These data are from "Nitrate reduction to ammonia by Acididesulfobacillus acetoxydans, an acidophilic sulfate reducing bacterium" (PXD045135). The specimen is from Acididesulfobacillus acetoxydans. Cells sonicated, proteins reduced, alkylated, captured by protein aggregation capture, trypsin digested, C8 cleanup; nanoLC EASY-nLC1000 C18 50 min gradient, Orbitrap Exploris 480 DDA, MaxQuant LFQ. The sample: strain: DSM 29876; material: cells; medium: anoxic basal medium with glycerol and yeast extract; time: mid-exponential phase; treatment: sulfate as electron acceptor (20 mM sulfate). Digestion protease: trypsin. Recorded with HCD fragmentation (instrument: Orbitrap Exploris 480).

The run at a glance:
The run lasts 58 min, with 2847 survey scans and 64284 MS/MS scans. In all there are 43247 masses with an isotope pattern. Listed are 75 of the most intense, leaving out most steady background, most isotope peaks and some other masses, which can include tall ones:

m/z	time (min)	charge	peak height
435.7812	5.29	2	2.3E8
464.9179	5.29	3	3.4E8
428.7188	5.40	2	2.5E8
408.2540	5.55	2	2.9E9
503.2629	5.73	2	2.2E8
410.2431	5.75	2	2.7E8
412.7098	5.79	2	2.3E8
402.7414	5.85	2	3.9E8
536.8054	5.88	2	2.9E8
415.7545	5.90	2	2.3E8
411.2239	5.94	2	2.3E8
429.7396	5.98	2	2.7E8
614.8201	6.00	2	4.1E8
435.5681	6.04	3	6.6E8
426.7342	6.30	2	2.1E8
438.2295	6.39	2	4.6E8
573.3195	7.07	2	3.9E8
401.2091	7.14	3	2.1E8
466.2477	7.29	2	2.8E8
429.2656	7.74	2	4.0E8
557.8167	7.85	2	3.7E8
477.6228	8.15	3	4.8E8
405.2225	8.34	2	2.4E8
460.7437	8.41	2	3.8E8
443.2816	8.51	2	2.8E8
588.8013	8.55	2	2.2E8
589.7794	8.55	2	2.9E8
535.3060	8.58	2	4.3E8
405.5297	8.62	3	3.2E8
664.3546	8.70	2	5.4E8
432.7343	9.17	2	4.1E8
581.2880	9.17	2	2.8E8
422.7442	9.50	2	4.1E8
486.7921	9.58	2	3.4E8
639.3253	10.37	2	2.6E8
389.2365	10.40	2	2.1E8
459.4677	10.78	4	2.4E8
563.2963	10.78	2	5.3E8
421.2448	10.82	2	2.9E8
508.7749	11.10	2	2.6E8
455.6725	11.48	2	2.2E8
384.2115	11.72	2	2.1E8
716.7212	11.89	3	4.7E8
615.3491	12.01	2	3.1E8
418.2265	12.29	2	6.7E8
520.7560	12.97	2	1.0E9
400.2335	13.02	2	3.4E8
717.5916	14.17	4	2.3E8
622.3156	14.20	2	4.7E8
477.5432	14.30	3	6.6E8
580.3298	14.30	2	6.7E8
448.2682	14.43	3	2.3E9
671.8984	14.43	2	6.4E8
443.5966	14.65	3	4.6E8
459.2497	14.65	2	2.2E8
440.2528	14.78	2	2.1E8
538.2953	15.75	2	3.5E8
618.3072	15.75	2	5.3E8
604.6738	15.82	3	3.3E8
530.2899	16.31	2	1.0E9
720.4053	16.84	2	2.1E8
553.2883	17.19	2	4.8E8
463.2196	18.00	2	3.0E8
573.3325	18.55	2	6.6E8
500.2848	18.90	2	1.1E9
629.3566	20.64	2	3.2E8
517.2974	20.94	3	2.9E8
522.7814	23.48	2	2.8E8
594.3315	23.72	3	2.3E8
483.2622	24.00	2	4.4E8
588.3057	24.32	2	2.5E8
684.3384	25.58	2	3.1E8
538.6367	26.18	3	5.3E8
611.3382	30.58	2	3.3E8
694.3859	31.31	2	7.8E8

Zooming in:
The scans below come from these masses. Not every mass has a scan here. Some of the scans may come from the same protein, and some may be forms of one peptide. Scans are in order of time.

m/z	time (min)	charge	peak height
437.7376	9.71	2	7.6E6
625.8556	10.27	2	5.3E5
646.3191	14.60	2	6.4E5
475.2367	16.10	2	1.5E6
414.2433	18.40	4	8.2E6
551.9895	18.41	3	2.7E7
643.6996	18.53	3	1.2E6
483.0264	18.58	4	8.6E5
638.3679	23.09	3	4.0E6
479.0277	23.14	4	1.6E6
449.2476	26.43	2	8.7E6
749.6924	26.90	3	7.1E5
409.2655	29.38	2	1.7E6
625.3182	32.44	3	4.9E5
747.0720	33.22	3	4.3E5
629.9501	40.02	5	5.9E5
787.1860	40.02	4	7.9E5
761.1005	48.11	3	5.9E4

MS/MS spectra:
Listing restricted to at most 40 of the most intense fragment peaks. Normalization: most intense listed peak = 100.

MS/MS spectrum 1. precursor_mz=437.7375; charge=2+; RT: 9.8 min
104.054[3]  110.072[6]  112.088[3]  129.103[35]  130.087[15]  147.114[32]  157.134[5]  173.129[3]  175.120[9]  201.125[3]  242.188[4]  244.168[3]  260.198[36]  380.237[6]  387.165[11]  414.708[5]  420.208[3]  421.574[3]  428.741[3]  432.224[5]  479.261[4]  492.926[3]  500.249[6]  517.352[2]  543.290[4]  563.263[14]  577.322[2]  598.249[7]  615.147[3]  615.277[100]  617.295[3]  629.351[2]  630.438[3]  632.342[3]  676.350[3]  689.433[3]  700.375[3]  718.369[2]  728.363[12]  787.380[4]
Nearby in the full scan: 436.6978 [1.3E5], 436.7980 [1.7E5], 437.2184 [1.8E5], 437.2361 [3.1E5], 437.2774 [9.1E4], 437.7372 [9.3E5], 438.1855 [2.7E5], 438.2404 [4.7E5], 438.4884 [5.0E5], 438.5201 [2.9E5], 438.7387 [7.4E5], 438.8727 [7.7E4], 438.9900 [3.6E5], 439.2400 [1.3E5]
Assigned peaks: 147.11 (y1), 260.20 (y2), 718.37 (y6), 387.17 (b3), 500.25 (b4), 615.28 (b5), 728.36 (b6), 129.10 (y1-18), 130.09 (y1-17), 242.19 (y2-18), 598.25 (b5-17), 112.09 (immonium R-17)
Match: RDDLDLK
Estimated confidence: near certain

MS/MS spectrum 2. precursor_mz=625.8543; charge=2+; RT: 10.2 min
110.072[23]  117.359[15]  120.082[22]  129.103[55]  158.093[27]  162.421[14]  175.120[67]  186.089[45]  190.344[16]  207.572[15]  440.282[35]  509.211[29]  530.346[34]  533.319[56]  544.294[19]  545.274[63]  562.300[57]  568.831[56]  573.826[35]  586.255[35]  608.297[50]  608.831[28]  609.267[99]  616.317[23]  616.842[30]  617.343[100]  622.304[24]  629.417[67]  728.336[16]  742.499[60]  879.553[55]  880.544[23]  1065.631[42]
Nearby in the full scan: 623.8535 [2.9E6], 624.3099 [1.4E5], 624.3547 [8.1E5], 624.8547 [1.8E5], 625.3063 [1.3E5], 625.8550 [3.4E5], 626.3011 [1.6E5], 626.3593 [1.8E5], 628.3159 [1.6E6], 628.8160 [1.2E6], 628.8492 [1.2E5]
Assigned peaks: 175.12 (y1), 530.35 (y4), 629.42 (y5), 742.50 (y6), 879.55 (y7), 440.28 (y7(2+)), 1065.63 (y9), 533.32 (y9(2+)), 568.83 (y10(2+)), 186.09 (b2), 509.21 (b5), 622.30 (b6), 158.09 (a2), 616.84 (prec-18(2+)), 617.34 (prec-17(2+)), 110.07 (immonium H)
Match: NAGEHLVNLKR
Estimated confidence: near certain

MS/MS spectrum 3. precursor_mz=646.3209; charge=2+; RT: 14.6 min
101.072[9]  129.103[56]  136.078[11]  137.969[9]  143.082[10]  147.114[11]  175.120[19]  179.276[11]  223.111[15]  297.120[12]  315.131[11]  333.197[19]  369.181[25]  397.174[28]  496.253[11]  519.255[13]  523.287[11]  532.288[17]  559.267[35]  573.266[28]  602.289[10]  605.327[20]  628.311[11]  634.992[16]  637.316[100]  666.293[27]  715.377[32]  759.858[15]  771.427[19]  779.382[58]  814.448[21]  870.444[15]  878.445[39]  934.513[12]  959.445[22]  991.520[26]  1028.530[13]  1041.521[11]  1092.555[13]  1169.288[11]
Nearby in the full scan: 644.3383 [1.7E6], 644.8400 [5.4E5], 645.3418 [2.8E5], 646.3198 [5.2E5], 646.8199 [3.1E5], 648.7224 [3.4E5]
Assigned peaks: 175.12 (y1), 519.26 (y5), 666.29 (y6), 779.38 (y7), 878.45 (y8), 1092.56 (y10), 315.13 (b3), 715.38 (y7-64), 814.45 (y8-64), 297.12 (b3-18), 397.17 (b4-17), 496.25 (b5-17), 101.07 (a1), 637.32 (prec-18(2+))
Match: QADVVLM[+15.9949]DTAGR
Estimated confidence: near certain

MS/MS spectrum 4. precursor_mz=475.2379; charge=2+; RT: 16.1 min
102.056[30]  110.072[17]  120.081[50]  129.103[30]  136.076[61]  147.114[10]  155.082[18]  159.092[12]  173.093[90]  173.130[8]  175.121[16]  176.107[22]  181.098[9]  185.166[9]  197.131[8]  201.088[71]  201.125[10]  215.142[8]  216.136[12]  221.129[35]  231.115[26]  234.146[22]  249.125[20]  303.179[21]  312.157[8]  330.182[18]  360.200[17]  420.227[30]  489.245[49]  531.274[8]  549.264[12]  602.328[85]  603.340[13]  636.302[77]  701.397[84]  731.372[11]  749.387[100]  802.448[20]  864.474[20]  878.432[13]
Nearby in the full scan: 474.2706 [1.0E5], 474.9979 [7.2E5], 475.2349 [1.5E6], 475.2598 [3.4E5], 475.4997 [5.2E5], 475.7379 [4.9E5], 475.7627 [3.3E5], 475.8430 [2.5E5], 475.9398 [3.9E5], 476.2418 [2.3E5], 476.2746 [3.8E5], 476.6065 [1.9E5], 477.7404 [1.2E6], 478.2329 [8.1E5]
Assigned peaks: 147.11 (y1), 234.15 (y2), 420.23 (y3), 636.30 (y5), 749.39 (y6), 878.43 (y7), 201.09 (b2), 129.10 (y1-18), 216.14 (y2-18), 731.37 (y6-18), 173.09 (a2), 102.06 (immonium E), 159.09 (immonium W)
Match: AELSEWSK
Estimated confidence: near certain
Another precursor seems to contribute: FTVIEANR/2 at m/z 475.26, with 175.12 (y1), 249.13 (b2), 360.20 (y3), 489.25 (y4), 602.33 (y5), 701.40 (y6), 802.45 (y7)

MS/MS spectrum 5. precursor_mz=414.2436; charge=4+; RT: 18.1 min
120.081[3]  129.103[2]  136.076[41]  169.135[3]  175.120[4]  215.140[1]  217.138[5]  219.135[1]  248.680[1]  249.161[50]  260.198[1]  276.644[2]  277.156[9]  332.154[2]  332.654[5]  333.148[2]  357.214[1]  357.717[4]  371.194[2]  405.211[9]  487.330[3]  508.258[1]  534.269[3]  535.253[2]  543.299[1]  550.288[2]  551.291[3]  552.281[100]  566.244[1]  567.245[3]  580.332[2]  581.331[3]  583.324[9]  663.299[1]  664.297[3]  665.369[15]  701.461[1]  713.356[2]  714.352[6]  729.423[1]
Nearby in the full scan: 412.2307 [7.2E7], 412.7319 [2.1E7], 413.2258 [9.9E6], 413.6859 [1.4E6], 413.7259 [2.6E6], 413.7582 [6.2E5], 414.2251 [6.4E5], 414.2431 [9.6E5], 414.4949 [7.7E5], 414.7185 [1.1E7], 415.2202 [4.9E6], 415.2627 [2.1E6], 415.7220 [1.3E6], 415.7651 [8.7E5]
Assigned peaks: 260.20 (y2), 729.42 (y6), 543.30 (y9(2+)), 357.21 (b3), 129.10 (y1-18)
Match: IKDVIIENPEKDLK
Estimated confidence: very likely

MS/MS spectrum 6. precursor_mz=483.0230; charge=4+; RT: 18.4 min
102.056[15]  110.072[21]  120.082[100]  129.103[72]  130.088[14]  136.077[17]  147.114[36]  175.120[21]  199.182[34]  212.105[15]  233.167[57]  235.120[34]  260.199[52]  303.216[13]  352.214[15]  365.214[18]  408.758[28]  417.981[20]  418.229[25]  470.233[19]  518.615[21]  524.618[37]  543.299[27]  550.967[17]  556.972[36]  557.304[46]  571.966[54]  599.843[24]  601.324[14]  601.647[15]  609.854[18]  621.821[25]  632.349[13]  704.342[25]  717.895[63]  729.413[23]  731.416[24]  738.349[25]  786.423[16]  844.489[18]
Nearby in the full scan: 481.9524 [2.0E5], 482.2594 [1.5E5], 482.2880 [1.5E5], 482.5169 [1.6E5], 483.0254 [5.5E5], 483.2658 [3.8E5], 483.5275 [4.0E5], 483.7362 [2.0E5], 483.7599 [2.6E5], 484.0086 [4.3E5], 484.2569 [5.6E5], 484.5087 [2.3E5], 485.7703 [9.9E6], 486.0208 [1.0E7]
Against scan 5, this peptide measures about 275.12 Da heavier. The peaks in common include that scan's y2, y6 and y9(2+).
Assigned peaks: 147.11 (y1), 260.20 (y2), 729.41 (y6), 365.21 (y6(2+)), 543.30 (y9(2+)), 599.84 (y10(2+)), 632.35 (b5), 731.42 (b6), 557.30 (b14(3+)), 129.10 (y1-18), 130.09 (y1-17), 102.06 (immonium E)
Match: M[+15.9949]KIKDVIIENPEKDLK
Estimated confidence: very likely

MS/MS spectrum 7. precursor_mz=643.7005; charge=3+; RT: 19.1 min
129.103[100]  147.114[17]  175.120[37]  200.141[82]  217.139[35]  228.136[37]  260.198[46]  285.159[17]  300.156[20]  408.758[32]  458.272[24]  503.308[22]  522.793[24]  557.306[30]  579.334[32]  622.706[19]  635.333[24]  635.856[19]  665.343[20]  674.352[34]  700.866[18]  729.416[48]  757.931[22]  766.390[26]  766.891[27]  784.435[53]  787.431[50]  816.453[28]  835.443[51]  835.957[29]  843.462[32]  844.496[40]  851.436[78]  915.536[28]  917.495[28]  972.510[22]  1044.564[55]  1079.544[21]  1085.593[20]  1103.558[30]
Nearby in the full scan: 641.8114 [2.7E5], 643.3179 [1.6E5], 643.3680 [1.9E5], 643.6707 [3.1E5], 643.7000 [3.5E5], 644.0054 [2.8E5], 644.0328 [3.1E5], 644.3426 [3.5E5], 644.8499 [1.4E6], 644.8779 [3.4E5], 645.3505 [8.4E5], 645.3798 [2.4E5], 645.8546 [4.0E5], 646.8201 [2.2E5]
Same neutral mass as scan 6, in a different charge state. Recurring here: that scan's y1, y2 and y6.
Assigned peaks: 147.11 (y1), 260.20 (y2), 729.42 (y6), 843.46 (y7), 972.51 (y8), 1085.59 (y9), 844.50 (b7), 835.44 (b14(2+)), 129.10 (y1-18)
Match: M[+15.9949]KIKDVIIENPEKDLK
Estimated confidence: very likely

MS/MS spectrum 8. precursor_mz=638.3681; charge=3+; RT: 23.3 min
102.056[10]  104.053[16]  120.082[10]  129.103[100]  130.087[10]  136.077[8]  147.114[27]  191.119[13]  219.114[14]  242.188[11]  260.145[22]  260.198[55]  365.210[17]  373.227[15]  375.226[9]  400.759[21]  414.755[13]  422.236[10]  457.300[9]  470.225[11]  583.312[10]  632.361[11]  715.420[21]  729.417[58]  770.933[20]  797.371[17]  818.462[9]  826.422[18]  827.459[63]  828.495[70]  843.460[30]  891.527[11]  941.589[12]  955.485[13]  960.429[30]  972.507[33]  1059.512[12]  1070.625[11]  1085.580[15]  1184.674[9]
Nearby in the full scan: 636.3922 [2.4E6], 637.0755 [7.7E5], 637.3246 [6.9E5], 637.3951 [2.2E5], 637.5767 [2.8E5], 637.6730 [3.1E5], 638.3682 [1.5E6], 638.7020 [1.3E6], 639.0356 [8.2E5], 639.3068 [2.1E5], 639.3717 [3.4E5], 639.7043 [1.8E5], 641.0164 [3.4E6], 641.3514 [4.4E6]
Against scan 6, this peptide measures about 15.98 Da lighter. Recurring here: scan 6's y1, y2, y6 and y6(2+). Moved by the same mass: scan 6's b6 to 715.42.
Assigned peaks: 147.11 (y1), 260.20 (y2), 375.23 (y3), 632.36 (y5), 729.42 (y6), 365.21 (y6(2+)), 843.46 (y7), 422.24 (y7(2+)), 972.51 (y8), 1085.58 (y9), 770.93 (y13(2+)), 891.53 (y15(2+)), 260.15 (b2), 373.23 (b3), 715.42 (b6), 828.50 (b7), 414.76 (b7(2+)), 941.59 (b8), 1070.63 (b9), 1184.67 (b10), 827.46 (b14(2+)), 129.10 (y1-18), 130.09 (y1-17), 242.19 (y2-18), 826.42 (y7-17), 955.49 (y8-17), 818.46 (y14-18(2+)), 470.23 (internal PEKD), 583.31 (internal PEKDL), 102.06 (immonium E), 104.05 (immonium M)
Match: MKIKDVIIENPEKDLK
Estimated confidence: near certain

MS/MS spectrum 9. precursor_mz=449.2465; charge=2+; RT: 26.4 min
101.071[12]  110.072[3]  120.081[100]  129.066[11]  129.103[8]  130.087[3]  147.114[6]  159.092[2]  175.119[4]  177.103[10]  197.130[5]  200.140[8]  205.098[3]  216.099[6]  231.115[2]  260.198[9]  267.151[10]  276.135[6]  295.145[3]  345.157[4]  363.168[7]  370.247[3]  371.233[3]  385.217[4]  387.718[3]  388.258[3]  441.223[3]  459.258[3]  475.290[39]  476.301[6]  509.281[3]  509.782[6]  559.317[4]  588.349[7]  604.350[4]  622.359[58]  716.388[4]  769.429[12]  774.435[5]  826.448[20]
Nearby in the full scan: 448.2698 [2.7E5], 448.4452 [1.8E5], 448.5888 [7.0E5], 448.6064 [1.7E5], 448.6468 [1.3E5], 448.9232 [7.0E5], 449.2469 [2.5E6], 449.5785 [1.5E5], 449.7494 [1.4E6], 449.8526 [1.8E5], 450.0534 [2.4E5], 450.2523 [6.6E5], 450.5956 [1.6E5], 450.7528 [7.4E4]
Assigned peaks: 147.11 (y1), 260.20 (y2), 388.26 (y3), 475.29 (y4), 622.36 (y5), 769.43 (y6), 385.22 (y6(2+)), 826.45 (y7), 129.07 (b2), 276.14 (b3), 129.10 (y1-18), 130.09 (y1-17), 370.25 (y3-18), 371.23 (y3-17), 604.35 (y5-18), 101.07 (a2), 177.10 (internal GF-28), 205.10 (internal GF), 216.10 (internal SQ), 267.15 (internal FF-28), 295.15 (internal FF), 345.16 (internal FSQ-18), 363.17 (internal FSQ), 120.08 (immonium F)
Match: AGFFSQLK
Estimated confidence: near certain

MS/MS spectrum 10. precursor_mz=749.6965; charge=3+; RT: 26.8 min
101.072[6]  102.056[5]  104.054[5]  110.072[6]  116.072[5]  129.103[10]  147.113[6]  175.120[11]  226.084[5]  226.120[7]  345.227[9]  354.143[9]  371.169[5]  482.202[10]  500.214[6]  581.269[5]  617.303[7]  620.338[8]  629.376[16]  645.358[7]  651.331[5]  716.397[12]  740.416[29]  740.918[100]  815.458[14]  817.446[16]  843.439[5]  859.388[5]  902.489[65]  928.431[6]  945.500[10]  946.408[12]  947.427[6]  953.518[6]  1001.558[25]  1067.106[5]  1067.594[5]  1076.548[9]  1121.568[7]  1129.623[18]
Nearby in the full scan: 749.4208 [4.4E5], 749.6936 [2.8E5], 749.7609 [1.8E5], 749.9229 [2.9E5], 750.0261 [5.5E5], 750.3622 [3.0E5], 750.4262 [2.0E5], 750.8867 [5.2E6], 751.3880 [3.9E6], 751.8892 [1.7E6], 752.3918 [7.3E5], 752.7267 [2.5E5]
Assigned peaks: 175.12 (y1), 645.36 (y5), 716.40 (y6), 817.45 (y7), 945.50 (y8), 1076.55 (y9), 651.33 (y11(2+)), 859.39 (b8), 946.41 (b9), 101.07 (immonium Q), 102.06 (immonium E), 104.05 (immonium M), 110.07 (immonium H)
Match: IYHMAGADSPQMQTAEELVR
Estimated confidence: very likely

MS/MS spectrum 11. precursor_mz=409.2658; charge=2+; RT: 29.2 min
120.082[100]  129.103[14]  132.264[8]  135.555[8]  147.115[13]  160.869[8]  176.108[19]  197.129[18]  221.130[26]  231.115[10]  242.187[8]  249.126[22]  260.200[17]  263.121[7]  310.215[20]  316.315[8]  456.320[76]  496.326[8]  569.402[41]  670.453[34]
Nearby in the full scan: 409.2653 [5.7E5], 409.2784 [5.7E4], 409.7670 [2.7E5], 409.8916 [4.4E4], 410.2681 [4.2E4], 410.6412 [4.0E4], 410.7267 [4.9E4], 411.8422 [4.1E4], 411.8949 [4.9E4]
Assigned peaks: 147.12 (y1), 260.20 (y2), 456.32 (y4), 569.40 (y5), 670.45 (y6), 249.13 (b2), 129.10 (y1-18), 242.19 (y2-18), 231.12 (b2-18), 221.13 (a2), 197.13 (internal PV), 310.22 (internal IPV), 120.08 (immonium F)
Match: FTIPVLK
Estimated confidence: near certain

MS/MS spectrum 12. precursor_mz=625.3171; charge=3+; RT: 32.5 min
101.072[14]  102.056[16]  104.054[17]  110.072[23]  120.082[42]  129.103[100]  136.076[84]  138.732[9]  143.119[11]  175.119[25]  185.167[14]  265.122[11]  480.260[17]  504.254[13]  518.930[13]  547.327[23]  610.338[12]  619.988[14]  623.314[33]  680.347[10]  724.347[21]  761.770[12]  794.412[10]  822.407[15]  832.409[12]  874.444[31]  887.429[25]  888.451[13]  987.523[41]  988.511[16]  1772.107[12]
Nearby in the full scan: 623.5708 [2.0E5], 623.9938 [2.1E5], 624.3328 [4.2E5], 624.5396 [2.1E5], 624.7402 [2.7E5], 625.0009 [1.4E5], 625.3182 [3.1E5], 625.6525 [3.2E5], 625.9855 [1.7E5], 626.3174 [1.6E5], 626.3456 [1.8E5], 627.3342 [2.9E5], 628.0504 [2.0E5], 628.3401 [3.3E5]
Assigned peaks: 623.31 (y5), 724.35 (y6), 887.43 (y7), 547.33 (b5), 874.44 (b8), 987.52 (b9), 129.10 (y1-18), 265.12 (internal YT), 102.06 (immonium E), 104.05 (immonium M), 120.08 (immonium F), 136.08 (immonium Y)
Match: KIGFTPDDIYTSLEM[+15.9949]K
Estimated confidence: very likely

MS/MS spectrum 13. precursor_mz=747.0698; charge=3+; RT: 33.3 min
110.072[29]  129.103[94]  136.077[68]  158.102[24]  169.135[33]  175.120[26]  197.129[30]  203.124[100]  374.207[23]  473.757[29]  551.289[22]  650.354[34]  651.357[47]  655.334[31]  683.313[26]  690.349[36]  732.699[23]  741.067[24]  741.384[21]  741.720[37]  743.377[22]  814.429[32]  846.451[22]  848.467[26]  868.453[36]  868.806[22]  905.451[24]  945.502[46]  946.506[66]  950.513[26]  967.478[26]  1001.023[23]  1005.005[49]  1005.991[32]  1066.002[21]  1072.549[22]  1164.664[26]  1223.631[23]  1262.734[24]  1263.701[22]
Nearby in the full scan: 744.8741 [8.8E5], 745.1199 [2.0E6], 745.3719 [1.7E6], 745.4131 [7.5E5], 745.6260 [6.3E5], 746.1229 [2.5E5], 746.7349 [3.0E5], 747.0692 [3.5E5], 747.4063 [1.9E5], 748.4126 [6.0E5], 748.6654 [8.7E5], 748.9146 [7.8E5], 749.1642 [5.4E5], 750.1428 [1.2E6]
Assigned peaks: nothing assigned
Match: none found

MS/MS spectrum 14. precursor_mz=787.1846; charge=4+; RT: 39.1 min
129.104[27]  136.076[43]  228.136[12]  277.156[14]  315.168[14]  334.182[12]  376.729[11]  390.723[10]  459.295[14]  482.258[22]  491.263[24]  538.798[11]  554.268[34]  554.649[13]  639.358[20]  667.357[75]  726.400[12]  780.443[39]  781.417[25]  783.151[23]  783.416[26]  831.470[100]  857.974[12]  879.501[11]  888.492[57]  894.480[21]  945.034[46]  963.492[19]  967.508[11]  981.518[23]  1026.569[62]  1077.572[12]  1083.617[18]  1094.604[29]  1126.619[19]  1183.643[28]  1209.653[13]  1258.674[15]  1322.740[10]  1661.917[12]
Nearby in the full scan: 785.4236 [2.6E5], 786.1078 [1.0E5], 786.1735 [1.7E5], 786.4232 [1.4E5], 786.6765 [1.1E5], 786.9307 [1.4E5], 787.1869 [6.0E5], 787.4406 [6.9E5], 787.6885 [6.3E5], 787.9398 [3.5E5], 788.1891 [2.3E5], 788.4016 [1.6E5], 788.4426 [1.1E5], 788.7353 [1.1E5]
Assigned peaks: 459.30 (y4), 1209.65 (y10), 1322.74 (y11), 726.40 (y12(2+)), 1661.92 (y14), 831.47 (y14(2+)), 554.65 (y14(3+)), 888.49 (y15(2+)), 945.03 (y16(2+)), 1026.57 (y17(2+)), 1126.62 (y19(2+)), 1183.64 (y20(2+)), 554.27 (b5), 667.36 (b6), 334.18 (b6(2+)), 780.44 (b7), 390.72 (b7(2+)), 894.48 (b8), 981.52 (b9), 491.26 (b9(2+)), 1094.60 (b10), 129.10 (y1-18), 963.49 (b9-18), 482.26 (b9-18(2+)), 1077.57 (b10-17), 538.80 (b10-18(2+)), 639.36 (a6), 228.14 (internal NI), 277.16 (internal LY), 315.17 (internal INS), 136.08 (immonium Y)
Match: GREPNIINSLYLNPLELEEHNLKLQAK
Estimated confidence: near certain

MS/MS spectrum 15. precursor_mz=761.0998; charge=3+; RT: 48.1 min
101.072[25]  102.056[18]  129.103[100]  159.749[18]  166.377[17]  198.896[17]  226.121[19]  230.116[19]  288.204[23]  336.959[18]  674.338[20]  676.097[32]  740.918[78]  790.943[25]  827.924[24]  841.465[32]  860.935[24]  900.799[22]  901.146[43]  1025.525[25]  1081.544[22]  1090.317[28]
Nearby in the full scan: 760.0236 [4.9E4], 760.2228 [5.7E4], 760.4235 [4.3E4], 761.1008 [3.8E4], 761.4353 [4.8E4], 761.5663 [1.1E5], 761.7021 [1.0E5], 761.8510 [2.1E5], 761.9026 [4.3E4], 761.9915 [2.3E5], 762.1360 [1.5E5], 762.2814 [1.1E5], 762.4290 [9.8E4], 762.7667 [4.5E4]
Assigned peaks: 288.20 (y2), 740.92 (y13(2+)), 101.07 (immonium Q), 102.06 (immonium E)
Match: KLGQVTSSLHMLEKGDVIGLR
Estimated confidence: toss-up

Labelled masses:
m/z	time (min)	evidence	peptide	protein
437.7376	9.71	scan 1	RDDLDLK	Cytochrome-c3 hydrogenase, gamma subunit (A0A8S0X7G8)
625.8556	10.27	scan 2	NAGEHLVNLKR	CheY-like superfamily (A0A8S0WM70)
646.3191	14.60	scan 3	QADVVLM[+15.9949]DTAGR	ftsY
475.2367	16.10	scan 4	AELSEWSK	Cytochrome-c3 hydrogenase, gamma subunit (A0A8S0X7G8)
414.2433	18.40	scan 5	IKDVIIENPEKDLK	Cytochrome-c3 hydrogenase, gamma subunit (A0A8S0X7G8)
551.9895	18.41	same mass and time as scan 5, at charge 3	IKDVIIENPEKDLK	Cytochrome-c3 hydrogenase, gamma subunit (A0A8S0X7G8)
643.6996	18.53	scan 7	M[+15.9949]KIKDVIIENPEKDLK	Cytochrome-c3 hydrogenase, gamma subunit (A0A8S0X7G8)
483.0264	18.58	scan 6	M[+15.9949]KIKDVIIENPEKDLK	Cytochrome-c3 hydrogenase, gamma subunit (A0A8S0X7G8)
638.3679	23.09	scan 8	MKIKDVIIENPEKDLK	Cytochrome-c3 hydrogenase, gamma subunit (A0A8S0X7G8)
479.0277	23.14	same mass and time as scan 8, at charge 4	MKIKDVIIENPEKDLK	Cytochrome-c3 hydrogenase, gamma subunit (A0A8S0X7G8)
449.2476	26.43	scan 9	AGFFSQLK	ftsY
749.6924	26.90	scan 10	IYHMAGADSPQMQTAEELVR	mqnE
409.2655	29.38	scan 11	FTIPVLK	Cytochrome-c3 hydrogenase, gamma subunit (A0A8S0X7G8)
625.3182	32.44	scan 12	KIGFTPDDIYTSLEM[+15.9949]K	Cytochrome-c3 hydrogenase, gamma subunit (A0A8S0X7G8)
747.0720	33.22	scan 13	unassigned	-
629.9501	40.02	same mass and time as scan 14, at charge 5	GREPNIINSLYLNPLELEEHNLKLQAK	Ketoisovalerate oxidoreductase subunit VorB (A0A8S0W3Y4)
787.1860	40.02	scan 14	GREPNIINSLYLNPLELEEHNLKLQAK	Ketoisovalerate oxidoreductase subunit VorB (A0A8S0W3Y4)
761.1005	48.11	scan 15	KLGQVTSSLHMLEKGDVIGLR (uncertain)	Cytochrome-c3 hydrogenase, gamma subunit (A0A8S0X7G8), if the peptide is right

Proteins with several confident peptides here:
- Scans 1, 4, 5, 6, 7, 8, 11 and 12: 6 peptides of Cytochrome-c3 hydrogenase, gamma subunit (DEACI_4123, A0A8S0X7G8). These scans cover residues 22-37, 174-188 and 232-254 of its 291 residues. Scan 15 may belong here too.
- Scans 3 and 9: 2 peptides of Signal recognition particle receptor FtsY (ftsY, A0A8S0X0R1). These scans cover residues 2-9 and 184-195 of its 310 residues.